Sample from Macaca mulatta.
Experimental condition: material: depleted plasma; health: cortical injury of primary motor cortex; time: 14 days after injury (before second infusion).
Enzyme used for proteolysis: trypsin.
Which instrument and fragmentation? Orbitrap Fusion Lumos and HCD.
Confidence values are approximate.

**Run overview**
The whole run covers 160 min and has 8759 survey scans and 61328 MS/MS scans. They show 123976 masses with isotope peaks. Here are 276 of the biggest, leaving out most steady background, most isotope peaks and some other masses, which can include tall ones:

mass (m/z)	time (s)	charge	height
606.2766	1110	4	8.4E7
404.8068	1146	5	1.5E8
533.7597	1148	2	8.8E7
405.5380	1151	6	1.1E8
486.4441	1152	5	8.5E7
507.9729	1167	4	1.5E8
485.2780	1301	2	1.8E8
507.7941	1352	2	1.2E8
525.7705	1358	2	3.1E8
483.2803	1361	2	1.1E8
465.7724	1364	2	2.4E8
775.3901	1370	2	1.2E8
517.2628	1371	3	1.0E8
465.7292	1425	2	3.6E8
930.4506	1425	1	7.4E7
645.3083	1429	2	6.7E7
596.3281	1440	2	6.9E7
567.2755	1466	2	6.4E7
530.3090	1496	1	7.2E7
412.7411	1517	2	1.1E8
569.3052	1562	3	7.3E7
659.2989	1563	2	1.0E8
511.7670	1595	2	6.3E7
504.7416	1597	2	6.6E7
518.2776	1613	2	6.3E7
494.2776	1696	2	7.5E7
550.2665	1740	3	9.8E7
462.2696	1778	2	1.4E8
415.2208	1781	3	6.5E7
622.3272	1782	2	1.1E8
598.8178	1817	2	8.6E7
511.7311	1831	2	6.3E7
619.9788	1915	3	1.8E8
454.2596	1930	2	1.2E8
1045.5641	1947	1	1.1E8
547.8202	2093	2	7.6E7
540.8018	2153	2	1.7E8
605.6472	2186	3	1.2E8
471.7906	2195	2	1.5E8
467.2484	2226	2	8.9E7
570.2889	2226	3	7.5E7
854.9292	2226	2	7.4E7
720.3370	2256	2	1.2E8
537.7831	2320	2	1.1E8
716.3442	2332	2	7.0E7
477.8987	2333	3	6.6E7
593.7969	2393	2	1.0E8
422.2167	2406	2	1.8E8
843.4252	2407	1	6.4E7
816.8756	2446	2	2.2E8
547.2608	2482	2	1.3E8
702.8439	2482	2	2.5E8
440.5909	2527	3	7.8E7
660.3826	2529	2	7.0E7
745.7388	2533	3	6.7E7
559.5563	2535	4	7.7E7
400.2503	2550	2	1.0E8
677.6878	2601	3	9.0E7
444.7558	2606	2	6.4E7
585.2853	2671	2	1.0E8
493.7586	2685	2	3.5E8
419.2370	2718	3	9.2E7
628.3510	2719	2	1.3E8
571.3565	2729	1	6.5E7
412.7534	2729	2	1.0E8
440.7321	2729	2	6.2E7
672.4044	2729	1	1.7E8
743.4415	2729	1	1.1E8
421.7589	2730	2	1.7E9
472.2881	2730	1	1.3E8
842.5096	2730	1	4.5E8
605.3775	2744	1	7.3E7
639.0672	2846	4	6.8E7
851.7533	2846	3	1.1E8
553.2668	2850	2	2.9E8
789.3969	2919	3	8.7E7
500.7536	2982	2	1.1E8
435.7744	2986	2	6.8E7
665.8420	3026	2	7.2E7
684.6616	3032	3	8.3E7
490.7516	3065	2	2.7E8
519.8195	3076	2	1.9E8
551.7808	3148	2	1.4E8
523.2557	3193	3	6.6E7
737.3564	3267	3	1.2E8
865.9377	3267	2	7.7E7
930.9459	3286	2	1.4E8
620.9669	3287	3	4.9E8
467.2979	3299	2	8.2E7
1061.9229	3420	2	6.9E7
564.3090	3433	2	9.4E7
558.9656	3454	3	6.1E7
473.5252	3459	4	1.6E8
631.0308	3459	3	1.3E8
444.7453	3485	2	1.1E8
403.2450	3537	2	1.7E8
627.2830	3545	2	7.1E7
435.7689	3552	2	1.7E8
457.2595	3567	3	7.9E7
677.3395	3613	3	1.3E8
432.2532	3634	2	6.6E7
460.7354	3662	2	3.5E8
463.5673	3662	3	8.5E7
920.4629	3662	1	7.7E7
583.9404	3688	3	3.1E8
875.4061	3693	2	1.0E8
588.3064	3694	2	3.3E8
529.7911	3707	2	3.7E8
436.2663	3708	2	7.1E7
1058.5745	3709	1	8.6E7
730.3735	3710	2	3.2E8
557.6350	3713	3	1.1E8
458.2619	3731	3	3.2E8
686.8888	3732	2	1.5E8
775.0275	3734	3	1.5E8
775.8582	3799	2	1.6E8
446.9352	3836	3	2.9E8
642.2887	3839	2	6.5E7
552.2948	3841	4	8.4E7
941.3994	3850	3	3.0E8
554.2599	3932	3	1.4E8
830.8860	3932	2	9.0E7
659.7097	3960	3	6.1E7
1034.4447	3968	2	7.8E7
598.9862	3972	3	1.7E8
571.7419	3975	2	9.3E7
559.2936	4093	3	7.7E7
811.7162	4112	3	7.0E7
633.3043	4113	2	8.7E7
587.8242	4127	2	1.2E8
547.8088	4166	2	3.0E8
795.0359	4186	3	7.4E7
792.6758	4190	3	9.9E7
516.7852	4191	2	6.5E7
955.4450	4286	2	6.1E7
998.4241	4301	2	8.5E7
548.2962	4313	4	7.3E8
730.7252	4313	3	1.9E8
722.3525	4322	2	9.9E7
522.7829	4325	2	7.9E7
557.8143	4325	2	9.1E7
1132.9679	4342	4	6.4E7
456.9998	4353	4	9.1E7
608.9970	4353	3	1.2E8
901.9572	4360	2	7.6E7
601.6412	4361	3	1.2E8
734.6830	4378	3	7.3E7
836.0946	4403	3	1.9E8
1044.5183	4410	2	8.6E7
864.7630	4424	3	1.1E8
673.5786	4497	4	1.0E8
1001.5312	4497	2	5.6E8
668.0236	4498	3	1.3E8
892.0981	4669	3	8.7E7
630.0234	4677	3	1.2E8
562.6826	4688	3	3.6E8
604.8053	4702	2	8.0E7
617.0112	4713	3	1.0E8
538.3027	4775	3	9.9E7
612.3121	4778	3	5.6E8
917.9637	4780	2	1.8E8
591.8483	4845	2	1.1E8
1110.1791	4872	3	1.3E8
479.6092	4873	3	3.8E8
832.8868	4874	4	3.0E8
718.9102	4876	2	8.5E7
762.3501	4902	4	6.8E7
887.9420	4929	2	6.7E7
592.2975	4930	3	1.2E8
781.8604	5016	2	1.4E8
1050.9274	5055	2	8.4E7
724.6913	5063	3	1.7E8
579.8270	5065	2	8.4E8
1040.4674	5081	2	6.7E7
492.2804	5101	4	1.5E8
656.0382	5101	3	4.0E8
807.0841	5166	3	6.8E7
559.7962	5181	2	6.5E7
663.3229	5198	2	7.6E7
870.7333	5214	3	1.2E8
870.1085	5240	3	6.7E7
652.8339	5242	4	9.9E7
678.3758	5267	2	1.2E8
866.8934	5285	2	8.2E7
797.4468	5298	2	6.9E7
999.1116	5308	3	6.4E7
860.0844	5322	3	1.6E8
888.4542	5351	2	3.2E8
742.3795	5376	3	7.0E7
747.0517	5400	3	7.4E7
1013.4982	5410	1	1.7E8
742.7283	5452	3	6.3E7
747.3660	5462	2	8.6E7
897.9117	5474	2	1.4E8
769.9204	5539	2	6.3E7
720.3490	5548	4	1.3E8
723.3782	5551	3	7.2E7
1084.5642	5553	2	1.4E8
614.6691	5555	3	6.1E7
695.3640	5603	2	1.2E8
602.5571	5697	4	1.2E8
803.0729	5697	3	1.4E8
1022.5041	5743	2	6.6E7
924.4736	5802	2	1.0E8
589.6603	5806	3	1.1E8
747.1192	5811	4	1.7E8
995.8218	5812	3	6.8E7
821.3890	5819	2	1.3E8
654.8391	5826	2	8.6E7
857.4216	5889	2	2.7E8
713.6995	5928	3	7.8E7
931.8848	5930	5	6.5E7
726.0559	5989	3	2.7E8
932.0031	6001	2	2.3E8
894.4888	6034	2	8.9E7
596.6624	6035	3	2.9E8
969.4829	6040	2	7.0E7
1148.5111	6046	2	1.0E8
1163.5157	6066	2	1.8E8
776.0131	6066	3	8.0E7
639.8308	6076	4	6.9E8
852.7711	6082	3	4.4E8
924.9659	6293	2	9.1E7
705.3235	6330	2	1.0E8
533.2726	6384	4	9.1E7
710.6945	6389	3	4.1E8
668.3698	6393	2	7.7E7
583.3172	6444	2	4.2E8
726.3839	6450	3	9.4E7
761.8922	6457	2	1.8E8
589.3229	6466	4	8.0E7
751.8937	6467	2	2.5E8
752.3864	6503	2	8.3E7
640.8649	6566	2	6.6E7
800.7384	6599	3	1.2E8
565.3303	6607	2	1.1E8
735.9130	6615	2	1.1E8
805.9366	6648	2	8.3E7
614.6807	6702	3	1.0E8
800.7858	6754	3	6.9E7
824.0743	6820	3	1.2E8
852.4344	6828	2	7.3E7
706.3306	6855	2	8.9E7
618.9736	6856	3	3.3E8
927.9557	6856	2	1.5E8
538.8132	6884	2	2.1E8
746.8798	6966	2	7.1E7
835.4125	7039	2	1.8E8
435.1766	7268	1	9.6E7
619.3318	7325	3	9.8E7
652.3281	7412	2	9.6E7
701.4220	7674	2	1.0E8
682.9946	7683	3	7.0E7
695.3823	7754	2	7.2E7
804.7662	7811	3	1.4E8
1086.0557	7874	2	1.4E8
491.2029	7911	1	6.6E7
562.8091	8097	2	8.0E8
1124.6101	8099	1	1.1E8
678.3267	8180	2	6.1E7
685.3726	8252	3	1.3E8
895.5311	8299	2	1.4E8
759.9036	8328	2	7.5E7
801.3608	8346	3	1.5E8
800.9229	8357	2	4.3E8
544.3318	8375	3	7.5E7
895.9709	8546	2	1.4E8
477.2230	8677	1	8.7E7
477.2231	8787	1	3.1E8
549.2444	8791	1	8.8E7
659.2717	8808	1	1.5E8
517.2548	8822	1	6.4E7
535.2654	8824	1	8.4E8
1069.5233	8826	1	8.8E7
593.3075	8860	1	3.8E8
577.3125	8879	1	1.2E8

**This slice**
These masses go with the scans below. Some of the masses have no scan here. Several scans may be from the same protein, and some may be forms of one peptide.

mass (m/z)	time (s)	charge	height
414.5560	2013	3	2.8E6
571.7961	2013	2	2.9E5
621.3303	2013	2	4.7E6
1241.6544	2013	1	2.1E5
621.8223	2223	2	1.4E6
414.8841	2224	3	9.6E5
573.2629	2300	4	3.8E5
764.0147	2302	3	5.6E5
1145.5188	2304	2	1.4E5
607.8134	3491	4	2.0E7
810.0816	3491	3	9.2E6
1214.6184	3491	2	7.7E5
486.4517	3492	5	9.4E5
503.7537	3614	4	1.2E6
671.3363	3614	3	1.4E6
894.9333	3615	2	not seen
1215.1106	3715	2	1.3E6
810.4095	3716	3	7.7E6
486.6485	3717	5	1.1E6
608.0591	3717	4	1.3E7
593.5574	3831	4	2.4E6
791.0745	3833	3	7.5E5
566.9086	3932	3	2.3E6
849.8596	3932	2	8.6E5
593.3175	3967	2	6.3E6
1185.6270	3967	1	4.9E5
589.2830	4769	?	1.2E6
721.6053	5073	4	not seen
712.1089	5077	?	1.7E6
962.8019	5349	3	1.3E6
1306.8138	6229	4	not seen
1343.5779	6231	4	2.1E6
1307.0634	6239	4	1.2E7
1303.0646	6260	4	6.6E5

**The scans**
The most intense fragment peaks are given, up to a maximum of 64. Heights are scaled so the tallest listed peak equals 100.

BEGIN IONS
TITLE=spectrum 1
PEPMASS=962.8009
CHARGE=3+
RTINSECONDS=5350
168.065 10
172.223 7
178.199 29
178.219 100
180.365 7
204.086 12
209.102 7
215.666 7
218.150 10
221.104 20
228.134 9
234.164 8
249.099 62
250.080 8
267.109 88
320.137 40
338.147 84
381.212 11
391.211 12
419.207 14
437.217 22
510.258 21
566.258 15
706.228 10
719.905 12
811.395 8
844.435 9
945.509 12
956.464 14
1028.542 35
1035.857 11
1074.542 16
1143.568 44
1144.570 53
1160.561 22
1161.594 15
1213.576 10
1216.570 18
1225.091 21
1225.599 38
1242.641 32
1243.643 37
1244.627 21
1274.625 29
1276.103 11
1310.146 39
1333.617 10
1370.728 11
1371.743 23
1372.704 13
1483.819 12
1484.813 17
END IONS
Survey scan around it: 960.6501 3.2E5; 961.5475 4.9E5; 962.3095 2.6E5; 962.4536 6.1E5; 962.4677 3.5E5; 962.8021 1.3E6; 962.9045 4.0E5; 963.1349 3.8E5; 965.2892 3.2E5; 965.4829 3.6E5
Possible identities:
* EHAVEGDC[+57.0215]DFQLLKVN[+0.9840]GKFSVEYAK as its M+2 isotope - probable, 90%
Matched peaks: 218.15 y2, 381.21 y3, 510.26 y4, 1028.54 y9, 1143.57 y10, 1242.64 y11, 1370.73 y12, 1483.82 y13, 267.11 b2, 338.15 b3, 437.22 b4, 566.26 b5, 1225.60 y11-NH3, 249.10 b2-H2O, 320.14 b3-H2O, 419.21 b4-H2O, 956.46 prec-NH3+++, 209.10 int HA, 1144.57 y10 13C, 1243.64 y11 13C, 1371.74 y12 13C, 1484.81 y13 13C

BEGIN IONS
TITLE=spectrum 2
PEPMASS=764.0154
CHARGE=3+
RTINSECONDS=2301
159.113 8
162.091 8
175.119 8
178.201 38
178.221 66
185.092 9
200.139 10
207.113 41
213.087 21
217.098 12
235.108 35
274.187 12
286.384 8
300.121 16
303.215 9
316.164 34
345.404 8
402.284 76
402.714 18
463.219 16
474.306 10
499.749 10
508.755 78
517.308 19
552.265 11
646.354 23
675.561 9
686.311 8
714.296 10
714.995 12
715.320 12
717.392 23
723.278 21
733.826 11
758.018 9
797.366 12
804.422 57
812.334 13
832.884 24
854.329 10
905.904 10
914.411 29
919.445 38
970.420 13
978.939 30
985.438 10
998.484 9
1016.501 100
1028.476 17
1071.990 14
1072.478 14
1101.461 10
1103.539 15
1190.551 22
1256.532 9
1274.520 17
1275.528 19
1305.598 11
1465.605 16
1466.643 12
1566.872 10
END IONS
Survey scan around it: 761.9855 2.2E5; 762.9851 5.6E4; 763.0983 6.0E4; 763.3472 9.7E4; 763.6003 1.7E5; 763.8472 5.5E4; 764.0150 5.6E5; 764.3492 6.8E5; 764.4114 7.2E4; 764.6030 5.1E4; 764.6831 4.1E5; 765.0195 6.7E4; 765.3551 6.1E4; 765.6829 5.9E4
Possible identities:
* FSVEYAKC[+57.0215]DSSPDSAEDVRK - confident, 99%
Matched peaks: 303.22 y2, 402.28 y3, 517.31 y4, 646.35 y5, 717.39 y6, 804.42 y7, 402.71 y7++, 919.45 y8, 1016.50 y9, 508.76 y9++, 1103.54 y10, 552.27 y10++, 1190.55 y11, 1305.60 y12, 1465.61 y13, 797.37 y14++, 832.88 y15++, 914.41 y16++, 978.94 y17++, 1028.48 y18++, 1071.99 y19++, 715.00 y19+++, 235.11 b2, 463.22 b4, 985.44 b8, 1274.52 b11, 686.31 b12++, 1072.48 b19++, 998.48 y9-H2O, 499.75 y9-H2O++, 905.90 y16-NH3++, 970.42 y17-NH3++, 217.10 b2-H2O, 316.16 b3-H2O, 1256.53 b11-H2O, 207.11 a2, 758.02 prec-H2O+++, 185.09 int SP, 200.14 int AK, 213.09 int PD, 300.12 int SPD, 1275.53 b11 13C

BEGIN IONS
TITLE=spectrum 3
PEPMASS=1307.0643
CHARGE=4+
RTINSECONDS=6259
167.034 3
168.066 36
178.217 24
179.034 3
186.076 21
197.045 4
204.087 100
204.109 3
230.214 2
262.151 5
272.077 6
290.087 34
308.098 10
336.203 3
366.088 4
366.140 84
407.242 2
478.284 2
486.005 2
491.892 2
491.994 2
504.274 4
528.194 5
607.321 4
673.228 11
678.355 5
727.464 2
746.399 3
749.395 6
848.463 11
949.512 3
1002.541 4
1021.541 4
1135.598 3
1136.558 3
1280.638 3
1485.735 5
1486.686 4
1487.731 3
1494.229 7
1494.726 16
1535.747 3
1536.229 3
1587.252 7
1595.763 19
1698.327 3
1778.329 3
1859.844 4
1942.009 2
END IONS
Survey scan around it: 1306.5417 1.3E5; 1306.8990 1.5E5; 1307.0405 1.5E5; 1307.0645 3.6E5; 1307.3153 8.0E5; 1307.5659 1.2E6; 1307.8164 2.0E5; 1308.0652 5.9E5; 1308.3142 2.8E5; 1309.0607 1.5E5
Possible identities:
* VVHAAEAAVTAFNAQNN[+2236.7623]GSNFQLEEISR as its M+1 isotope - probable, 90%
Matched peaks: 262.15 y2, 504.27 y4, 746.40 y6, 1021.54 y8, 336.20 b3, 407.24 b4, 478.28 b5, 607.32 b6, 678.36 b7, 749.40 b8, 848.46 b9, 949.51 b10, 1002.54 b11-H2O, 168.07 oxonium HexNAc-2H2O, 186.08 oxonium HexNAc-H2O, 204.09 oxonium HexNAc, 290.09 oxonium NeuGc-H2O, 308.10 oxonium NeuGc, 366.14 oxonium HexHexNAc, 528.19 oxonium Hex2HexNAc, 1494.23 Y0++, 1595.76 Y1++, 1778.33 Y3++, 1494.73 Y0++ 13C

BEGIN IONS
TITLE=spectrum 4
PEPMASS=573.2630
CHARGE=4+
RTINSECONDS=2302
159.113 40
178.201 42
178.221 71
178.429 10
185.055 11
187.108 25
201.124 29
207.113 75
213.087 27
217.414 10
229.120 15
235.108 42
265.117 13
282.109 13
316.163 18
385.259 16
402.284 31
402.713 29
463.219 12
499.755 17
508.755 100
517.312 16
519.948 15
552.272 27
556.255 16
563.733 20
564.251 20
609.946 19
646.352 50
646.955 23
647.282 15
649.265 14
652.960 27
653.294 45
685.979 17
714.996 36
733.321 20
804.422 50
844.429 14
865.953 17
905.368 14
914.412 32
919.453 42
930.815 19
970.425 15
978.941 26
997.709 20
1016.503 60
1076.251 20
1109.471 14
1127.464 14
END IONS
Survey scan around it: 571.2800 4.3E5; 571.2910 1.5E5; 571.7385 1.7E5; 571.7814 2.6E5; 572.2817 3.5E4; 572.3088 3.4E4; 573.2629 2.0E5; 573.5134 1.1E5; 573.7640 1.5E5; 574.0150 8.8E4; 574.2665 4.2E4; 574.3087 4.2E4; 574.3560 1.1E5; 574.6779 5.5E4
The same neutral mass as scan 2, at another charge and at about the same time. Recurring here: scan 2's y7++, y8, y9, y9++, y10++, y16++, y17++ and y19+++.
Possible identities:
* FSVEYAKC[+57.0215]DSSPDSAEDVRK - confident, 99%
Matched peaks: 402.28 y3, 517.31 y4, 646.35 y5, 804.42 y7, 402.71 y7++, 919.45 y8, 1016.50 y9, 508.76 y9++, 552.27 y10++, 653.29 y12++, 733.32 y13++, 914.41 y16++, 609.95 y16+++, 978.94 y17++, 652.96 y17+++, 685.98 y18+++, 715.00 y19+++, 235.11 b2, 463.22 b4, 385.26 y3-NH3, 499.76 y9-H2O++, 970.43 y17-NH3++, 316.16 b3-H2O, 207.11 a2, 159.11 int SV-CO, 187.11 int SV, 201.12 int VE-CO, 213.09 int PD, 229.12 int VE

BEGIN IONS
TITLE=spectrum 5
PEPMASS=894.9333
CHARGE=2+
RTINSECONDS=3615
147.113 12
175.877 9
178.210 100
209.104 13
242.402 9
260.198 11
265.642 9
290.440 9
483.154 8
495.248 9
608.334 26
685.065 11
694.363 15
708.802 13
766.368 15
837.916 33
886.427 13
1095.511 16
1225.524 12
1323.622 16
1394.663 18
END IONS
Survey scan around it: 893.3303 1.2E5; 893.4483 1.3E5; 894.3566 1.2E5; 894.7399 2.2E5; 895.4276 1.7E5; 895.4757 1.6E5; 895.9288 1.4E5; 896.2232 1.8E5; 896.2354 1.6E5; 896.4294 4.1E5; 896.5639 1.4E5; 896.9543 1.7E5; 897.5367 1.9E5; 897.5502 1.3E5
Possible identities:
* KEHAVEGDC[+57.0215]DFQLLK - confident, 99%
Matched peaks: 147.11 y1, 260.20 y2, 1095.51 y9, 1323.62 y11, 1394.66 y12, 766.37 y13++, 694.36 b6, 708.80 b12++, 886.43 prec-NH3++

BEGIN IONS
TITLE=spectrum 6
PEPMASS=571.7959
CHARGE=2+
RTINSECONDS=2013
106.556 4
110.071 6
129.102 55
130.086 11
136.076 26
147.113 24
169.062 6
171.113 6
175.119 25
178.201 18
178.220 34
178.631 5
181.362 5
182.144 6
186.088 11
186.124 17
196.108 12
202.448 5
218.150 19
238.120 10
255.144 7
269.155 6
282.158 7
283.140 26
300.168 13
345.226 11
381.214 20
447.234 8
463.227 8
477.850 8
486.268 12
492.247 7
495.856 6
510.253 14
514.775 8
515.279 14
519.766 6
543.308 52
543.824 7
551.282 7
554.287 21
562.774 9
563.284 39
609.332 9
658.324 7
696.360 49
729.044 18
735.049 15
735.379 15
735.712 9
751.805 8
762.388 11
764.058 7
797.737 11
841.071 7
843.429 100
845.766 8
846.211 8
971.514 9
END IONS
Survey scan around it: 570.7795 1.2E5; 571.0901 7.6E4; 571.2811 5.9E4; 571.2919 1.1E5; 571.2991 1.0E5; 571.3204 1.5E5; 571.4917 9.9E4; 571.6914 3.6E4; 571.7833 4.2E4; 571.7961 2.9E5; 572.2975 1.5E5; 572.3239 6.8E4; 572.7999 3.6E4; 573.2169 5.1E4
Possible identities:
* NGKFSVEYAK - confident, 99%
Matched peaks: 147.11 y1, 218.15 y2, 381.21 y3, 510.25 y4, 609.33 y5, 696.36 y6, 843.43 y7, 971.51 y8, 486.27 y8++, 514.78 y9++, 300.17 b3, 447.23 b4, 762.39 b7, 463.23 b8++, 129.10 y1-H2O, 130.09 y1-NH3, 492.25 y4-H2O, 282.16 b3-H2O, 283.14 b3-NH3, 563.28 prec-NH3++, 186.12 int GK, 136.08 Y immonium

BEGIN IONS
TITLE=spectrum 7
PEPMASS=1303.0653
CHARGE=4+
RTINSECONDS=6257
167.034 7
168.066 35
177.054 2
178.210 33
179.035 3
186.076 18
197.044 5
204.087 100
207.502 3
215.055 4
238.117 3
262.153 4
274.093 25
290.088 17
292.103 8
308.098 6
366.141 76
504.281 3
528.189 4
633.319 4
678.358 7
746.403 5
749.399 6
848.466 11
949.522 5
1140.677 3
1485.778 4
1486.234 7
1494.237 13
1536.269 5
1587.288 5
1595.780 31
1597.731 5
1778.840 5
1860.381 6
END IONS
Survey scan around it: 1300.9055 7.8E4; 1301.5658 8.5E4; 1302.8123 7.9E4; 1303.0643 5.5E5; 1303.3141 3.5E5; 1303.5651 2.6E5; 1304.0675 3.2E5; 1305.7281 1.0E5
Possible identities:
* VVHAAEAAVTAFNAQNN[+2220.7674]GSNFQLEEISR as its M+1 isotope - probable, 90%
Matched peaks: 262.15 y2, 504.28 y4, 633.32 y5, 746.40 y6, 678.36 b7, 749.40 b8, 848.47 b9, 949.52 b10, 168.07 oxonium HexNAc-2H2O, 186.08 oxonium HexNAc-H2O, 204.09 oxonium HexNAc, 274.09 oxonium NeuAc-H2O, 290.09 oxonium NeuGc-H2O, 292.10 oxonium NeuAc, 308.10 oxonium NeuGc, 366.14 oxonium HexHexNAc, 528.19 oxonium Hex2HexNAc, 1494.24 Y0++, 1595.78 Y1++

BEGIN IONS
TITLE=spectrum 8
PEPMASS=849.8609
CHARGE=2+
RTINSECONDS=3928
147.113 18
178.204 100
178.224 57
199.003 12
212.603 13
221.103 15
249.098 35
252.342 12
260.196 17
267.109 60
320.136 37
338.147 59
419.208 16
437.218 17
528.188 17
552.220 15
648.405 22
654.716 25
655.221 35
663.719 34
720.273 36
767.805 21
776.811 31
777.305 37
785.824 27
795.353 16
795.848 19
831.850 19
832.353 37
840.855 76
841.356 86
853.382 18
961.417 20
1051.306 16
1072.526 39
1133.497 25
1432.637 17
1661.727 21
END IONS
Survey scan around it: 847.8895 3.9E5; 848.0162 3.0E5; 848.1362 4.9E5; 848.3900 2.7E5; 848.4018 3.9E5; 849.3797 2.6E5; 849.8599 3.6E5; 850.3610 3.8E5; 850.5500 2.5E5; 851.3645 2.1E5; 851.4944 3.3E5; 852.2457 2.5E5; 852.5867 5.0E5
Relative to scan 5, the neutral mass is about 90.14 Da lighter. Recurring here: scan 5's y1 and y2. Shifted by that mass, divided by the ion's charge: scan 5's b12++ to 663.72 (b11++ here).
Possible identities:
* EHAVEGDC[+57.0215]DFQLLK and a calcium ion in place of two protons (+37.947 Da), position not fixed by the fragments - probable, 90%
Matched peaks: 147.11 y1, 260.20 y2, 648.41 y5, 961.42 y7, 1432.64 y12, 267.11 b2, 338.15 b3, 437.22 b4, 1051.31 b9, 663.72 b11++, 720.27 b12++, 776.81 b13++, 249.10 b2-H2O, 320.14 b3-H2O, 419.21 b4-H2O, 654.72 b11-H2O++, 655.22 b11-NH3++, 767.81 b13-H2O++, 840.86 prec-H2O++, 841.36 prec-NH3++

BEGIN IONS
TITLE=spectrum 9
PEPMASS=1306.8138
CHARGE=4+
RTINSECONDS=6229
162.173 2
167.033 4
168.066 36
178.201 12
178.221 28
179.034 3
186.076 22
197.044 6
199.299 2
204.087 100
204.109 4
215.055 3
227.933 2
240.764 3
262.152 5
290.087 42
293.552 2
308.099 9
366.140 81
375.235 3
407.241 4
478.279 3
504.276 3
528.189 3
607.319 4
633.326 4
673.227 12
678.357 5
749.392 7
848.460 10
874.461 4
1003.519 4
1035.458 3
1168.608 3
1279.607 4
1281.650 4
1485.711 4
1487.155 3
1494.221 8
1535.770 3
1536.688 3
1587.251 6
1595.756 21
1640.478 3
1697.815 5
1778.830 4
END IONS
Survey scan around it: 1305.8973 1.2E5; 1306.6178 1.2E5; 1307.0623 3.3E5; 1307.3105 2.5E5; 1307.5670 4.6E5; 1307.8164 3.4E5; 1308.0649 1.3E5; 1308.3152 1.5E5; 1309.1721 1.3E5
Possible identities:
* VVHAAEAAVTAFNAQNN[+2236.7623]GSNFQLEEISR - probable, 90%
Matched peaks: 262.15 y2, 375.24 y3, 504.28 y4, 633.33 y5, 874.46 y7, 407.24 b4, 478.28 b5, 607.32 b6, 678.36 b7, 749.39 b8, 848.46 b9, 1281.65 b13, 1003.52 y8-H2O, 168.07 oxonium HexNAc-2H2O, 186.08 oxonium HexNAc-H2O, 204.09 oxonium HexNAc, 290.09 oxonium NeuGc-H2O, 308.10 oxonium NeuGc, 366.14 oxonium HexHexNAc, 528.19 oxonium Hex2HexNAc, 1494.22 Y0++, 1595.76 Y1++

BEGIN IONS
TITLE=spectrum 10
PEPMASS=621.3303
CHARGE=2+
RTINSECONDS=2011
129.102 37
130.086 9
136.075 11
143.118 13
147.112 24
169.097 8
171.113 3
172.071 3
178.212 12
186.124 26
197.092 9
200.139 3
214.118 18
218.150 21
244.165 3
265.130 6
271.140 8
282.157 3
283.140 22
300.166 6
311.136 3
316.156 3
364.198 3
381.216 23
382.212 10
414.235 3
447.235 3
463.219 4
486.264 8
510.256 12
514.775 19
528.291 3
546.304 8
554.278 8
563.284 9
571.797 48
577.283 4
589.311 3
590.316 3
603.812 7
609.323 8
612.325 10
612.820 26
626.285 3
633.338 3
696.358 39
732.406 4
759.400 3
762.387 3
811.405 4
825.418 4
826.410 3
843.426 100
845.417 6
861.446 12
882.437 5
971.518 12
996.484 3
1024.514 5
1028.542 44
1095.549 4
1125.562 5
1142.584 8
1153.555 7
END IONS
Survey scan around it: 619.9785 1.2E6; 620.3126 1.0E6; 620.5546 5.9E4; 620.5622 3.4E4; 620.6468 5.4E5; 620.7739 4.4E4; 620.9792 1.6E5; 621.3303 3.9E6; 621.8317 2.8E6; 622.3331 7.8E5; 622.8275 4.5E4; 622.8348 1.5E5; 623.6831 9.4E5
Relative to scan 6, this peptide measures about 99.07 Da heavier. The two peak together, so the shorter may have broken off the longer in the ion source. Shared peaks include scan 6's y3, y4, y5, y6, y7, y8, y8++ and y9++. Shifted by that mass: scan 6's b4 to 546.30 (b5 here), b7 to 861.45 (b8 here).
Possible identities:
* VNGKFSVEYAK - confident, 99%
Matched peaks: 147.11 y1, 218.15 y2, 381.22 y3, 510.26 y4, 609.32 y5, 696.36 y6, 843.43 y7, 971.52 y8, 486.26 y8++, 1028.54 y9, 514.78 y9++, 1142.58 y10, 571.80 y10++, 214.12 b2, 271.14 b3, 546.30 b5, 633.34 b6, 732.41 b7, 861.45 b8, 1024.51 b9, 1095.55 b10, 129.10 y1-H2O, 130.09 y1-NH3, 200.14 y2-H2O, 825.42 y7-H2O, 1125.56 y10-NH3, 563.28 y10-NH3++, 197.09 b2-NH3, 382.21 b4-NH3, 528.29 b5-H2O, 186.12 a2, 612.33 prec-H2O++, 612.82 prec-NH3++, 172.07 int NG, 300.17 int NGK, 447.24 int NGKF, 463.22 int FSVE, 136.08 Y immonium

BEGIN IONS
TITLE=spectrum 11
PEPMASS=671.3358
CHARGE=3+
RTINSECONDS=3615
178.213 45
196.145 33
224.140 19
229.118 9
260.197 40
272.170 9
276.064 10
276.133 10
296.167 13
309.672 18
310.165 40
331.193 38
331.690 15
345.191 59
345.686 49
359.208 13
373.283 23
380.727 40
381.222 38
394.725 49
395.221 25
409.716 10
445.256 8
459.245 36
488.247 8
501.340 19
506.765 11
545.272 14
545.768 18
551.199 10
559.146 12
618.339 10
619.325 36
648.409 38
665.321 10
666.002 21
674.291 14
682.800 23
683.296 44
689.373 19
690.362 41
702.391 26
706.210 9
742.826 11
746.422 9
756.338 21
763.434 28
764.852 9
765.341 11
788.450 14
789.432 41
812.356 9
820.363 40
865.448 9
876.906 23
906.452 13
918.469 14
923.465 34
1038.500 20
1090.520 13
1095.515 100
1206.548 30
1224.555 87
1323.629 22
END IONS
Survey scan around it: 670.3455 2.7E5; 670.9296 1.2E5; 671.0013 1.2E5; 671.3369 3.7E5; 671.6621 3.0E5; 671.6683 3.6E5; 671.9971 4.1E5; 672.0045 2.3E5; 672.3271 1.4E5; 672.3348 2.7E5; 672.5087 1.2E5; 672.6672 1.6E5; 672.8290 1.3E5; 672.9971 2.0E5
Relative to scan 5, the neutral mass is about 223.13 Da heavier. Recurring here: that scan's y2, y9 and y11. Moved by the same mass, divided by the ion's charge: that scan's b12++ to 820.36 (b14++ here).
Possible identities:
* QLKE[-18.0106]HAVEGDC[+57.0215]DFQLLK - probable, 85%
Matched peaks: 260.20 y2, 373.28 y3, 501.34 y4, 648.41 y5, 763.43 y6, 923.47 y7, 1038.50 y8, 1095.52 y9, 1224.56 y10, 1323.63 y11, 618.34 b5, 309.67 b5++, 689.37 b6, 345.19 b6++, 788.45 b7, 394.73 b7++, 459.25 b8++, 545.27 b10++, 682.80 b12++, 756.34 b13++, 820.36 b14++, 876.91 b15++, 906.45 y7-NH3, 1206.55 y10-H2O, 224.14 b2-H2O, 674.29 b12-NH3++, 229.12 int VE, 276.06 int DC[+57.0215], 276.13 int FQ

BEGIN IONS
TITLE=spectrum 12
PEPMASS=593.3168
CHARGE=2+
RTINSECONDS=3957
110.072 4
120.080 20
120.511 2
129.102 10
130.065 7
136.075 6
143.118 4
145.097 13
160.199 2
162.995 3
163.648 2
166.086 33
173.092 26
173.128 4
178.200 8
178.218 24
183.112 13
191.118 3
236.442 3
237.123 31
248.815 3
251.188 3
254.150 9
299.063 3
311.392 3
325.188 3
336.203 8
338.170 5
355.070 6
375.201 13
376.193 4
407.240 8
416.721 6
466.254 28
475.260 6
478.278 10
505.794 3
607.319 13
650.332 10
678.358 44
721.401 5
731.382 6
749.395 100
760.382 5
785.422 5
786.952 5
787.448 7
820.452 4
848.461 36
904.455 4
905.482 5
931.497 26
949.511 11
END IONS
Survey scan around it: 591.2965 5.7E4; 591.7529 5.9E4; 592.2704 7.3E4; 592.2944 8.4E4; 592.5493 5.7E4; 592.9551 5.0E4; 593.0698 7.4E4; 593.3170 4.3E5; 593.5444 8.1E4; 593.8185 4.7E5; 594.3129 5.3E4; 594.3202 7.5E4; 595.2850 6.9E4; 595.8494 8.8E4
Possible identities:
* VVHAAEAAVTAF - confident, 99%
Matched peaks: 166.09 y1, 237.12 y2, 338.17 y3, 336.20 b3, 407.24 b4, 478.28 b5, 607.32 b6, 678.36 b7, 749.40 b8, 375.20 b8++, 848.46 b9, 949.51 b10, 475.26 b10++, 731.38 b8-H2O, 931.50 b10-H2O, 466.25 b10-H2O++, 721.40 a8, 145.10 int TA-CO, 173.09 int TA, 110.07 H immonium, 120.08 F immonium

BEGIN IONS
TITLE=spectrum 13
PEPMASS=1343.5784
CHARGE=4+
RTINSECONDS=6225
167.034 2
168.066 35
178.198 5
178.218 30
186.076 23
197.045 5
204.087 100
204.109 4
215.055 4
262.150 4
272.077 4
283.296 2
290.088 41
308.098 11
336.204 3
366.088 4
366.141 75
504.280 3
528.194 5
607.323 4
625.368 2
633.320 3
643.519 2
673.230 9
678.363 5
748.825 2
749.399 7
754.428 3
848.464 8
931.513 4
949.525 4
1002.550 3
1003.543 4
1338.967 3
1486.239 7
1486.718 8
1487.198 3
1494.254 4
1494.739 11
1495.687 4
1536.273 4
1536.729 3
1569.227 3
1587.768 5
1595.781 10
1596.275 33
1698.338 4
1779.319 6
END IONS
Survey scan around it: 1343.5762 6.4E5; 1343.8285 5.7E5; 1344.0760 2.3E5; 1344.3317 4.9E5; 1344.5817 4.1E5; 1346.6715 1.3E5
Possible identities:
* VVHAAEAAVTAFNAQNNGSNFQLEEISR, glycosylated (about 2384 Da of glycan, composition uncertain) - probable, 90%
Matched peaks: 262.15 y2, 504.28 y4, 633.32 y5, 336.20 b3, 607.32 b6, 678.36 b7, 749.40 b8, 848.46 b9, 949.53 b10, 931.51 b10-H2O, 1002.55 b11-H2O, 168.07 oxonium HexNAc-2H2O, 186.08 oxonium HexNAc-H2O, 204.09 oxonium HexNAc, 366.14 oxonium HexHexNAc, 528.19 oxonium Hex2HexNAc, 1494.25 Y0++, 1595.78 Y1++, 1596.28 Y1++ 13C

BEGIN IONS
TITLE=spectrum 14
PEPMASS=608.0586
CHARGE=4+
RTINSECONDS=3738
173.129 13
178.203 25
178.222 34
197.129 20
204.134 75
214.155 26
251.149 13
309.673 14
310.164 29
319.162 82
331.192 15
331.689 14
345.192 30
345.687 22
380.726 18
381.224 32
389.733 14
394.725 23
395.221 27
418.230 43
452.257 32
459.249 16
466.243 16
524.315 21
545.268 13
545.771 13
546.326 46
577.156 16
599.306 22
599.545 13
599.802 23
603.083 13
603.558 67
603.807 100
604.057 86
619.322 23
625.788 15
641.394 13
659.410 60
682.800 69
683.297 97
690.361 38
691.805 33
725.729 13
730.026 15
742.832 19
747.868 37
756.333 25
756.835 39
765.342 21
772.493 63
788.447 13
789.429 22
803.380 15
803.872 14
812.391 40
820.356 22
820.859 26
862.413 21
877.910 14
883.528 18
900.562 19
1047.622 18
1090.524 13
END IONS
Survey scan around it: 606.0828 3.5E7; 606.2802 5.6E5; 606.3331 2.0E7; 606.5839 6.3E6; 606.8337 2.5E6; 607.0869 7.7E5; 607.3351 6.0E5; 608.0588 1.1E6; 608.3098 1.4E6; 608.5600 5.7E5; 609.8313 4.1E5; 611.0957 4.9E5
Possible identities:
* QLKEHAVEGDC[+57.0215]DFQLLKVN[+0.9840]GK - confident, 99%
Matched peaks: 204.13 y2, 319.16 y3, 418.23 y4, 546.33 y5, 659.41 y6, 772.49 y7, 900.56 y8, 1047.62 y9, 524.32 y9++, 747.87 y13++, 812.39 y14++, 730.03 y19+++, 691.81 b12++, 765.34 b13++, 883.53 y8-NH3, 803.38 y14-H2O++, 803.87 y14-NH3++, 619.32 b5-NH3, 309.67 b5-H2O++, 310.16 b5-NH3++, 690.36 b6-NH3, 345.19 b6-H2O++, 345.69 b6-NH3++, 788.45 b7-H2O, 789.43 b7-NH3, 394.73 b7-H2O++, 395.22 b7-NH3++, 459.25 b8-H2O++, 1090.52 b10-NH3, 545.27 b10-H2O++, 682.80 b12-H2O++, 683.30 b12-NH3++, 756.33 b13-H2O++, 820.36 b14-H2O++, 820.86 b14-NH3++, 214.16 a2, 603.56 prec-H2O++++, 603.81 prec-NH3++++, 466.24 int KEHA, 545.77 b10-H2O++ 13C, 604.06 prec-NH3++++ 13C, 756.84 b13-H2O++ 13C

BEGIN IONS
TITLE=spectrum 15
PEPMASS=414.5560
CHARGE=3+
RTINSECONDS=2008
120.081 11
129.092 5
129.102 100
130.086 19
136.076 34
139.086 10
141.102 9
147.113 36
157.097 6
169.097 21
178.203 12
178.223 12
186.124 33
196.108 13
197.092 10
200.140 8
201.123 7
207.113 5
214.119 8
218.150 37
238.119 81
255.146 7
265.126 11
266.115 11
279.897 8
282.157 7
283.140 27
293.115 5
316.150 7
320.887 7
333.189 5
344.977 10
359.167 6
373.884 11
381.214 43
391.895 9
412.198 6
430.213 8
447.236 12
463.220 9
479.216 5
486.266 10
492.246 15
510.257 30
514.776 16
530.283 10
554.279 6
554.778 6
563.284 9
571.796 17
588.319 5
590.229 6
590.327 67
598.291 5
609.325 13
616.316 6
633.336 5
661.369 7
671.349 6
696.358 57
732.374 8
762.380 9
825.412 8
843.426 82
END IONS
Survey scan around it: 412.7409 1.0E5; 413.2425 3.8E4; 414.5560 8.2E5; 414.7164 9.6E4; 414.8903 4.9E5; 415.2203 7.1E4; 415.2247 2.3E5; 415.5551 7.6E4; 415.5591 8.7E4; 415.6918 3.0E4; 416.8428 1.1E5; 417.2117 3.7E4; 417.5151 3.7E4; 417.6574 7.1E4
The same neutral mass as scan 10, in a different charge state and at about the same time. The peaks in common include scan 10's y3, y4, y5, y6, y7, y8++, y9++ and y10++.
Possible identities:
* VNGKFSVEYAK - confident, 99%
Matched peaks: 147.11 y1, 218.15 y2, 381.21 y3, 510.26 y4, 609.33 y5, 696.36 y6, 843.43 y7, 486.27 y8++, 514.78 y9++, 571.80 y10++, 214.12 b2, 633.34 b6, 129.10 y1-H2O, 130.09 y1-NH3, 200.14 y2-H2O, 201.12 y2-NH3, 492.25 y4-H2O, 825.41 y7-H2O, 563.28 y10-NH3++, 196.11 b2-H2O, 197.09 b2-NH3, 616.32 b6-NH3, 186.12 a2, 293.12 int EY, 316.15 int SVE, 447.24 int NGKF, 463.22 int FSVE, 479.22 int SVEY, 120.08 F immonium, 136.08 Y immonium

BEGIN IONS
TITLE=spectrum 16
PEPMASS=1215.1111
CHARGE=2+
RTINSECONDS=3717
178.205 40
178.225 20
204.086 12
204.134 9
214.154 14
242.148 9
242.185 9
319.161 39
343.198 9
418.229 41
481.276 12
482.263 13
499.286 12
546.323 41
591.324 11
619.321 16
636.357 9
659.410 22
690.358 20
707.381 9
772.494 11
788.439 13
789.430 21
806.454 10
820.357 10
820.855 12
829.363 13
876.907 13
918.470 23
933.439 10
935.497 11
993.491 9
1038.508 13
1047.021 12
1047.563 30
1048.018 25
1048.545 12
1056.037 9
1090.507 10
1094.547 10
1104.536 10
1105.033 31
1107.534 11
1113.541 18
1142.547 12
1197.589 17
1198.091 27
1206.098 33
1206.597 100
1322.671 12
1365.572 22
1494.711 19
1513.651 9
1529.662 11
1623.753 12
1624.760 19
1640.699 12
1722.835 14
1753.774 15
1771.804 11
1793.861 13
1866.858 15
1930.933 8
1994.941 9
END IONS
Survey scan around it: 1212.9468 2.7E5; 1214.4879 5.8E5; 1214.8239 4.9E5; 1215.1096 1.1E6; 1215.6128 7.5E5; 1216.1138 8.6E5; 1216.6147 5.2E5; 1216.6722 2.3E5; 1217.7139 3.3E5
The same neutral mass as scan 14, in a different charge state and at about the same time. Recurring here: scan 14's y2, y3, y4, y5, y6 and y7.
Possible identities:
* QLKEHAVEGDC[+57.0215]DFQLLKVN[+0.9840]GK - confident, 99%
Matched peaks: 204.13 y2, 319.16 y3, 418.23 y4, 546.32 y5, 659.41 y6, 772.49 y7, 1322.67 y11, 1494.71 y13, 1623.75 y14, 1722.84 y15, 1793.86 y16, 1930.93 y17, 1094.55 y19++, 242.15 b2, 499.29 b4, 636.36 b5, 707.38 b6, 806.45 b7, 935.50 b8, 1107.53 b10, 1529.66 b13, 829.36 b14++, 1056.04 b18++, 1113.54 b19++, 1142.55 y20-NH3++, 481.28 b4-H2O, 482.26 b4-NH3, 619.32 b5-NH3, 690.36 b6-NH3, 788.44 b7-H2O, 789.43 b7-NH3, 918.47 b8-NH3, 1090.51 b10-NH3, 1365.57 b12-NH3, 1640.70 b14-NH3, 820.36 b14-H2O++, 820.86 b14-NH3++, 1753.77 b15-NH3, 876.91 b15-H2O++, 1866.86 b16-NH3, 933.44 b16-H2O++, 1994.94 b17-NH3, 1047.02 b18-H2O++, 1104.54 b19-H2O++, 1105.03 b19-NH3++, 214.15 a2, 1206.10 prec-H2O++, 1206.60 prec-NH3++, 242.19 int LK, 343.20 int KVN[+0.9840], 1624.76 y14 13C

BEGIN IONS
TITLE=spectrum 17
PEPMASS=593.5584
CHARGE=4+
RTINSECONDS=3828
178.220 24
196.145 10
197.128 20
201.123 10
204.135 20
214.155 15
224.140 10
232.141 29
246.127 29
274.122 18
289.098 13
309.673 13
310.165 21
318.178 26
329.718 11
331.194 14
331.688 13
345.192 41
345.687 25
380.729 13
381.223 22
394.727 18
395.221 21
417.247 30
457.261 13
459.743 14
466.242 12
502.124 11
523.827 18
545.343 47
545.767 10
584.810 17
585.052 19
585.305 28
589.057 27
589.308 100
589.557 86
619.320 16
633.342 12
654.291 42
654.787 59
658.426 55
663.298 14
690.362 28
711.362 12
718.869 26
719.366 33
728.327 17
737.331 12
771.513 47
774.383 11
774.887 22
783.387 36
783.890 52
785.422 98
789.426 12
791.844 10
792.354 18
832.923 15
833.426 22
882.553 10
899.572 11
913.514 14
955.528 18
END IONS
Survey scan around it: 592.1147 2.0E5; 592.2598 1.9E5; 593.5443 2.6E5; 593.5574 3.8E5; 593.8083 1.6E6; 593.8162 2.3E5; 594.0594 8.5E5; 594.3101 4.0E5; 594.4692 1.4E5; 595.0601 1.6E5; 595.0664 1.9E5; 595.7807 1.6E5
Against scan 14, this peptide measures about 58.00 Da lighter. The peaks in common include that scan's y2. Moved by the same mass, divided by the ion's charge: scan 14's y13++ to 718.87, y14++ to 783.39.
Possible identities:
* QLKEHAVEGDCDFQLLKVNGK - confident, 99%
Matched peaks: 204.14 y2, 318.18 y3, 417.25 y4, 545.34 y5, 658.43 y6, 329.72 y6++, 771.51 y7, 899.57 y8, 523.83 y9++, 690.36 y12++, 718.87 y13++, 783.39 y14++, 832.92 y15++, 663.30 b12++, 882.55 y8-NH3, 774.38 y14-H2O++, 224.14 b2-H2O, 619.32 b5-NH3, 309.67 b5-H2O++, 310.17 b5-NH3++, 345.19 b6-H2O++, 345.69 b6-NH3++, 789.43 b7-NH3, 394.73 b7-H2O++, 395.22 b7-NH3++, 459.74 b8-NH3++, 545.77 b10-NH3++, 654.29 b12-H2O++, 654.79 b12-NH3++, 728.33 b13-NH3++, 792.35 b14-NH3++, 214.16 a2, 589.06 prec-H2O++++, 589.31 prec-NH3++++, 466.24 int KEHA, 589.56 prec-NH3++++ 13C, 719.37 y13++ 13C, 783.89 y14++ 13C, 833.43 y15++ 13C

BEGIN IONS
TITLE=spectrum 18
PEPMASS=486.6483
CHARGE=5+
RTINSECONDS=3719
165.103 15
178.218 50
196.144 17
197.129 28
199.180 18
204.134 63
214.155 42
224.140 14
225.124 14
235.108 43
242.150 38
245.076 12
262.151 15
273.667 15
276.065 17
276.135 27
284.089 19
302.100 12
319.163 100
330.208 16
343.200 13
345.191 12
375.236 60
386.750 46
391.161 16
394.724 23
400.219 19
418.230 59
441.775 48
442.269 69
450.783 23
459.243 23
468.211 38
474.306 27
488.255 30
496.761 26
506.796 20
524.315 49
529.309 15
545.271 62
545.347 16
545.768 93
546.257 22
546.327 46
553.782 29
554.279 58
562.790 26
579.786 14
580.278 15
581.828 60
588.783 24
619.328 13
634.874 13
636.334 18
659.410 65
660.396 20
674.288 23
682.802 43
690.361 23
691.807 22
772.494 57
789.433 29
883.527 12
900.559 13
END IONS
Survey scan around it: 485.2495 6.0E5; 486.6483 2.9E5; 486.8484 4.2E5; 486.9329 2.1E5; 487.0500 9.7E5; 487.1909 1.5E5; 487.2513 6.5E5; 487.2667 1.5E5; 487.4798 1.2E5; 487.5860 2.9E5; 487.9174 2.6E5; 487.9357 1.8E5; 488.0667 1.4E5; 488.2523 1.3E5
Same neutral mass as scan 14, at another charge and at about the same time. Shared peaks include that scan's y2, y3, y4, y5, y6, y7, y8 and y9++.
Possible identities:
* QLKEHAVEGDC[+57.0215]DFQLLKVN[+0.9840]GK - confident, 99%
Matched peaks: 204.13 y2, 319.16 y3, 418.23 y4, 546.33 y5, 273.67 y5++, 659.41 y6, 330.21 y6++, 772.49 y7, 386.75 y7++, 900.56 y8, 450.78 y8++, 524.32 y9++, 581.83 y10++, 242.15 b2, 496.76 b9++, 554.28 b10++, 691.81 b12++, 400.22 y4-H2O, 883.53 y8-NH3, 442.27 y8-NH3++, 224.14 b2-H2O, 225.12 b2-NH3, 619.33 b5-NH3, 690.36 b6-NH3, 345.19 b6-H2O++, 789.43 b7-NH3, 394.72 b7-H2O++, 459.24 b8-H2O++, 488.26 b9-NH3++, 545.27 b10-H2O++, 545.77 b10-NH3++, 682.80 b12-H2O++, 214.16 a2, 276.07 int DC[+57.0215], 276.14 int FQ, 284.09 int EGD-H2O, 302.10 int EGD, 343.20 int KVN[+0.9840], 391.16 int DFQ

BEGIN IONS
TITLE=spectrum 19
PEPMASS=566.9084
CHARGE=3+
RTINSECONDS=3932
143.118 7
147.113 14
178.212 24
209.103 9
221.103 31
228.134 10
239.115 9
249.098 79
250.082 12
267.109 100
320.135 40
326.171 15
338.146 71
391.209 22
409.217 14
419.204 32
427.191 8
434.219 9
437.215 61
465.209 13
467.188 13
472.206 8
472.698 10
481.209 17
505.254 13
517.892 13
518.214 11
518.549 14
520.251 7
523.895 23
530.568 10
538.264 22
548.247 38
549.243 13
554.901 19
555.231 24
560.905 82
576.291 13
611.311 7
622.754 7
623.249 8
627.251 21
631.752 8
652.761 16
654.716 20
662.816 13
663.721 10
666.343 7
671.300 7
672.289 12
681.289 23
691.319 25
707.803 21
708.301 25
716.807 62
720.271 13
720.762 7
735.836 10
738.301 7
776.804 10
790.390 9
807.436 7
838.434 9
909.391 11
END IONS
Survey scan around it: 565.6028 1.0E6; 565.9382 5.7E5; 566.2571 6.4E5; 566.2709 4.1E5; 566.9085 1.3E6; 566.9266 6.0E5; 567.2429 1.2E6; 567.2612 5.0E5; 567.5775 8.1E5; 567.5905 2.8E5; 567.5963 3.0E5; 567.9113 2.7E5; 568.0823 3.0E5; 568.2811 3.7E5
Same neutral mass as scan 8, at another charge and at about the same time. Shared peaks include that scan's b2, b3, b4, b11++, b12++, b13++ and y1.
Possible identities:
* EHAVEGDC[+57.0215]DFQLLK with a calcium ion in place of two protons (+37.947 Da) (unlocalised) - probable, 90%
Matched peaks: 147.11 y1, 481.21 y7++, 631.75 y10++, 681.29 y11++, 716.81 y12++, 523.90 y13+++, 267.11 b2, 338.15 b3, 437.22 b4, 738.30 b7, 663.72 b11++, 720.27 b12++, 776.80 b13++, 472.21 y7-H2O++, 472.70 y7-NH3++, 622.75 y10-H2O++, 672.29 y11-H2O++, 707.80 y12-H2O++, 708.30 y12-NH3++, 249.10 b2-H2O, 320.14 b3-H2O, 419.20 b4-H2O, 548.25 b5-H2O, 654.72 b11-H2O++, 239.12 a2, 409.22 a4, 560.91 prec-H2O+++, 209.10 int HA

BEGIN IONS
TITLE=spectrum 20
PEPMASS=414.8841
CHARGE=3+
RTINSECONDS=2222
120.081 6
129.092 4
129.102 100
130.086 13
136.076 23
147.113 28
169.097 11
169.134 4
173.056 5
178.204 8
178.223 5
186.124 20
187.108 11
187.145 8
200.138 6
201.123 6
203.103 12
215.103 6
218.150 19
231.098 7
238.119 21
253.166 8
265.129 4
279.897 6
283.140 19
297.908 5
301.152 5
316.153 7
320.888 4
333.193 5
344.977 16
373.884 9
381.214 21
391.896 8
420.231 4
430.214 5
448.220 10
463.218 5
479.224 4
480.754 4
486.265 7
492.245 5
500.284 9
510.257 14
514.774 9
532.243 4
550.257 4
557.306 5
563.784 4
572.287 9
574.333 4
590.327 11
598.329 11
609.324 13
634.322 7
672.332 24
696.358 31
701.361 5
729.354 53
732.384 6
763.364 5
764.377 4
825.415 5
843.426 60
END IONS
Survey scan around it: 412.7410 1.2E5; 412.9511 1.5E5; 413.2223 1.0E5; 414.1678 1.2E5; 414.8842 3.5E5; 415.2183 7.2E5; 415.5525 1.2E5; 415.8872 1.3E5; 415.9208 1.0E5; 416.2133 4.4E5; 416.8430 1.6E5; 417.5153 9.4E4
Relative to scan 15, the neutral mass is about 0.98 Da heavier. Shared peaks include that scan's y2, y3, y4, y5, y6, y7, y8++ and y9++. Moved by the same mass, divided by the ion's charge: that scan's b2 to 215.10, b6 to 634.32, y10++ to 572.29.
Possible identities:
* VN[+0.9840]GKFSVEYAK - confident, 99%
Matched peaks: 147.11 y1, 218.15 y2, 381.21 y3, 510.26 y4, 609.32 y5, 696.36 y6, 843.43 y7, 486.27 y8++, 514.77 y9++, 572.29 y10++, 215.10 b2, 634.32 b6, 129.10 y1-H2O, 130.09 y1-NH3, 200.14 y2-H2O, 201.12 y2-NH3, 492.25 y4-H2O, 825.42 y7-H2O, 187.11 a2, 301.15 int N[+0.9840]GK, 316.15 int SVE, 333.19 int GKF, 448.22 int N[+0.9840]GKF, 463.22 int FSVE, 120.08 F immonium, 136.08 Y immonium

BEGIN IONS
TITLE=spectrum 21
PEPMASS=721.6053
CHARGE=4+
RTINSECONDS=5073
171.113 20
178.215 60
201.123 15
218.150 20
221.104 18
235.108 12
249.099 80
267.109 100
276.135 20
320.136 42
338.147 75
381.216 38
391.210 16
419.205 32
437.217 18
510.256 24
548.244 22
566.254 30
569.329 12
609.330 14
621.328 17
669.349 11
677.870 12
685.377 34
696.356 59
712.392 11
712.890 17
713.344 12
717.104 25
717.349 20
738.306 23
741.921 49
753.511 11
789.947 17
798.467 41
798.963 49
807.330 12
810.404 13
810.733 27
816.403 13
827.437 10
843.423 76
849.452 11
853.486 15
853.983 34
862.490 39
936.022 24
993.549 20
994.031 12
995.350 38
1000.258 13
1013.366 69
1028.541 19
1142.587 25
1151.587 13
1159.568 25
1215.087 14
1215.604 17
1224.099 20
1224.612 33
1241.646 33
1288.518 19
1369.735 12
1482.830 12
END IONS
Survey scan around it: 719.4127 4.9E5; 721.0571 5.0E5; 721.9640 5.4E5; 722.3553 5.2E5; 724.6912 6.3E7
Compared with scan 15, this peptide measures about 1641.75 Da heavier. Recurring here: scan 15's y2, y3, y4, y5, y6 and y7.
Possible identities:
* EHAVEGDC[+57.0215]DFQLLKVNGKFSVEYAK - confident, 99%
Matched peaks: 218.15 y2, 381.22 y3, 510.26 y4, 609.33 y5, 696.36 y6, 843.42 y7, 1028.54 y9, 1142.59 y10, 1241.65 y11, 621.33 y11++, 1369.74 y12, 685.38 y12++, 1482.83 y13, 741.92 y13++, 798.47 y14++, 862.49 y15++, 936.02 y16++, 993.55 y17++, 1159.57 y20++, 1224.10 y21++, 816.40 y21+++, 267.11 b2, 338.15 b3, 437.22 b4, 566.25 b5, 738.31 b7, 1013.37 b9, 201.12 y2-NH3, 1224.61 y11-NH3, 789.95 y14-NH3++, 853.49 y15-H2O++, 853.98 y15-NH3++, 1215.09 y21-H2O++, 249.10 b2-H2O, 320.14 b3-H2O, 419.21 b4-H2O, 548.24 b5-H2O, 995.35 b9-H2O, 717.10 prec-H2O++++, 717.35 prec-NH3++++, 171.11 int AV, 235.11 int FS, 276.14 int FQ, 798.96 y14++ 13C

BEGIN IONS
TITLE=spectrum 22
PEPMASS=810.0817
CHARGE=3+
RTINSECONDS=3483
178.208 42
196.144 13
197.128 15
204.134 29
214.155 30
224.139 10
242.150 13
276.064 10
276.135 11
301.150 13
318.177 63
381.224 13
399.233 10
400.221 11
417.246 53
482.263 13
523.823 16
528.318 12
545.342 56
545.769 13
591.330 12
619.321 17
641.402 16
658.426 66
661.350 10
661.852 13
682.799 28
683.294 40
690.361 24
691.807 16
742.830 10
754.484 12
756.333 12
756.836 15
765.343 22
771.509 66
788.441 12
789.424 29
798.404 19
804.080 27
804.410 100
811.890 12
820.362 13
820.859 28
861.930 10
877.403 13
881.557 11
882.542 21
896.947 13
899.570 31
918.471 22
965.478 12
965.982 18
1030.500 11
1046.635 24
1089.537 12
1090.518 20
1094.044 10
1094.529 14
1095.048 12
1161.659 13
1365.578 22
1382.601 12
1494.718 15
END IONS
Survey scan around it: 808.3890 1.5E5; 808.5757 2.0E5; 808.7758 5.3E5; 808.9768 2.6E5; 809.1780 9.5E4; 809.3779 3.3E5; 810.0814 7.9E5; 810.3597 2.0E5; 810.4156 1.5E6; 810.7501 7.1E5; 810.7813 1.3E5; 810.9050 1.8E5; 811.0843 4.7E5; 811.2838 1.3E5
Against scan 17, this peptide measures about 57.02 Da heavier. Shared peaks include that scan's y2, y3, y4, y5, y6, y7, y8 and y9++. Shifted by that mass, divided by the ion's charge: scan 17's b12++ to 691.81, y14++ to 811.89.
Possible identities:
* QLKEHAVEGDC[+57.0215]DFQLLKVNGK - confident, 99%
Matched peaks: 204.13 y2, 318.18 y3, 417.25 y4, 545.34 y5, 658.43 y6, 771.51 y7, 899.57 y8, 1046.64 y9, 523.82 y9++, 1161.66 y10, 661.35 y11++, 811.89 y14++, 896.95 y16++, 965.48 y17++, 1094.04 y19++, 242.15 b2, 1382.60 b12, 691.81 b12++, 765.34 b13++, 301.15 y3-NH3, 399.23 y4-H2O, 400.22 y4-NH3, 528.32 y5-NH3, 641.40 y6-NH3, 754.48 y7-NH3, 882.54 y8-NH3, 224.14 b2-H2O, 482.26 b4-NH3, 619.32 b5-NH3, 690.36 b6-NH3, 788.44 b7-H2O, 789.42 b7-NH3, 918.47 b8-NH3, 1089.54 b10-H2O, 1090.52 b10-NH3, 1365.58 b12-NH3, 682.80 b12-H2O++, 683.29 b12-NH3++, 756.33 b13-H2O++, 820.36 b14-H2O++, 820.86 b14-NH3++, 877.40 b15-NH3++, 214.16 a2, 804.08 prec-H2O+++, 804.41 prec-NH3+++, 276.06 int DC[+57.0215], 276.14 int FQ, 661.85 y11++ 13C, 756.84 b13-H2O++ 13C, 965.98 y17++ 13C

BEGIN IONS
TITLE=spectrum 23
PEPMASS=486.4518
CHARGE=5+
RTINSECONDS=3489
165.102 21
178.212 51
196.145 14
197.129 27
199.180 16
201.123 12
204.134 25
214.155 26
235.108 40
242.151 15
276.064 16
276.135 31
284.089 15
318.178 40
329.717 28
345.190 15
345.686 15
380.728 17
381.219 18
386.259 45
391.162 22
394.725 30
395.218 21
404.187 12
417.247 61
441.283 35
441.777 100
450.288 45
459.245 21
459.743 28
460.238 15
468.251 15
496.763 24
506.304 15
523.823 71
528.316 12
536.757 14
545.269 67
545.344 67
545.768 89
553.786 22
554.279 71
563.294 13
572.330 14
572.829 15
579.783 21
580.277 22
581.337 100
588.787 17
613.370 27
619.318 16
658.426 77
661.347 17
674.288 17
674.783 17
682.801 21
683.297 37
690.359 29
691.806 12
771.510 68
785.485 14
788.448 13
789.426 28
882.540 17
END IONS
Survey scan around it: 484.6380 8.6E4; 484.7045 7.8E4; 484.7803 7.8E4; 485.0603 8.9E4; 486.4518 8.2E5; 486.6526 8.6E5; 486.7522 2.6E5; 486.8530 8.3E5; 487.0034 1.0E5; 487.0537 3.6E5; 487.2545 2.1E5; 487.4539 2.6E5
Same neutral mass as scan 22, in a different charge state and at about the same time. Shared peaks include that scan's y2, y3, y4, y5, y6, y7, y9++ and y11++.
Possible identities:
* QLKEHAVEGDC[+57.0215]DFQLLKVNGK - confident, 99%
Matched peaks: 204.13 y2, 318.18 y3, 417.25 y4, 545.34 y5, 658.43 y6, 329.72 y6++, 771.51 y7, 386.26 y7++, 450.29 y8++, 523.82 y9++, 581.34 y10++, 661.35 y11++, 242.15 b2, 468.25 b8++, 496.76 b9++, 554.28 b10++, 691.81 b12++, 528.32 y5-NH3, 882.54 y8-NH3, 441.78 y8-NH3++, 572.33 y10-H2O++, 572.83 y10-NH3++, 619.32 b5-NH3, 690.36 b6-NH3, 345.19 b6-H2O++, 345.69 b6-NH3++, 788.45 b7-H2O, 789.43 b7-NH3, 394.73 b7-H2O++, 395.22 b7-NH3++, 459.25 b8-H2O++, 459.74 b8-NH3++, 545.27 b10-H2O++, 545.77 b10-NH3++, 682.80 b12-H2O++, 683.30 b12-NH3++, 214.16 a2, 276.06 int DC[+57.0215], 276.14 int FQ, 391.16 int DFQ

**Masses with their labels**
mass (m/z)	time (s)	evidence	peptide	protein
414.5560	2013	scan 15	VNGKFSVEYAK	AHSG
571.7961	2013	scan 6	NGKFSVEYAK	AHSG
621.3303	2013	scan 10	VNGKFSVEYAK	AHSG
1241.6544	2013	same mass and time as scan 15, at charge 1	VNGKFSVEYAK	AHSG
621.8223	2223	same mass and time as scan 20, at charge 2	VN[+0.9840]GKFSVEYAK	AHSG
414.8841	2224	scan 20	VN[+0.9840]GKFSVEYAK	AHSG
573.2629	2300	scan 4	FSVEYAKC[+57.0215]DSSPDSAEDVRK	AHSG
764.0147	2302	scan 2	FSVEYAKC[+57.0215]DSSPDSAEDVRK	AHSG
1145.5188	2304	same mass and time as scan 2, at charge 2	FSVEYAKC[+57.0215]DSSPDSAEDVRK	AHSG
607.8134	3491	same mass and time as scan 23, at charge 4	QLKEHAVEGDC[+57.0215]DFQLLKVNGK	AHSG
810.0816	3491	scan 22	QLKEHAVEGDC[+57.0215]DFQLLKVNGK	AHSG
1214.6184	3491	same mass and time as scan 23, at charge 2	QLKEHAVEGDC[+57.0215]DFQLLKVNGK	AHSG
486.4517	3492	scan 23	QLKEHAVEGDC[+57.0215]DFQLLKVNGK	AHSG
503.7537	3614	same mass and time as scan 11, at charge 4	QLKE[-18.0106]HAVEGDC[+57.0215]DFQLLK	AHSG
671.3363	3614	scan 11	QLKE[-18.0106]HAVEGDC[+57.0215]DFQLLK	AHSG
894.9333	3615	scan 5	KEHAVEGDC[+57.0215]DFQLLK	AHSG
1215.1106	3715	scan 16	QLKEHAVEGDC[+57.0215]DFQLLKVN[+0.9840]GK	AHSG
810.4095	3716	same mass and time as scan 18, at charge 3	QLKEHAVEGDC[+57.0215]DFQLLKVN[+0.9840]GK	AHSG
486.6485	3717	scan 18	QLKEHAVEGDC[+57.0215]DFQLLKVN[+0.9840]GK	AHSG
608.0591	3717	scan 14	QLKEHAVEGDC[+57.0215]DFQLLKVN[+0.9840]GK	AHSG
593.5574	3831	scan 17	QLKEHAVEGDCDFQLLKVNGK	AHSG
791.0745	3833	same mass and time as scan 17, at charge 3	QLKEHAVEGDCDFQLLKVNGK	AHSG
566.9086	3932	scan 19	EHAVEGDC[+57.0215]DFQLLK, carrying a calcium ion in place of two protons (+37.947 Da) at an undetermined site	AHSG
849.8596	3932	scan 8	EHAVEGDC[+57.0215]DFQLLK with a calcium ion in place of two protons (+37.947 Da) (unlocalised)	AHSG
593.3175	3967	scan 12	VVHAAEAAVTAF	AHSG
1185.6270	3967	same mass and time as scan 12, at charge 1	VVHAAEAAVTAF	AHSG
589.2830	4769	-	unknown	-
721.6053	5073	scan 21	EHAVEGDC[+57.0215]DFQLLKVNGKFSVEYAK	AHSG
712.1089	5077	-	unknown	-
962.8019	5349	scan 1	EHAVEGDC[+57.0215]DFQLLKVN[+0.9840]GKFSVEYAK as its M+2 isotope	AHSG
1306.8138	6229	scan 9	VVHAAEAAVTAFNAQNN[+2236.7623]GSNFQLEEISR	AHSG
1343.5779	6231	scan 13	VVHAAEAAVTAFNAQNNGSNFQLEEISR plus an N-glycan near 2384 Da; its composition is open	AHSG
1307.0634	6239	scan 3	VVHAAEAAVTAFNAQNN[+2236.7623]GSNFQLEEISR as its M+1 isotope	AHSG
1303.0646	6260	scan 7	VVHAAEAAVTAFNAQNN[+2220.7674]GSNFQLEEISR as its M+1 isotope	AHSG

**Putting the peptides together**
- Scans 1, 2, 3, 4, 5, 6, 7, 8, 9, 10, 11, 12, 13, 14, 15, 16, 17, 18, 19, 20, 21, 22 and 23: 10 peptides of Alpha-2-HS-glycoprotein (AHSG, F6WRS6). These scans cover residues 93-133 and 149-176 of its 356 residues.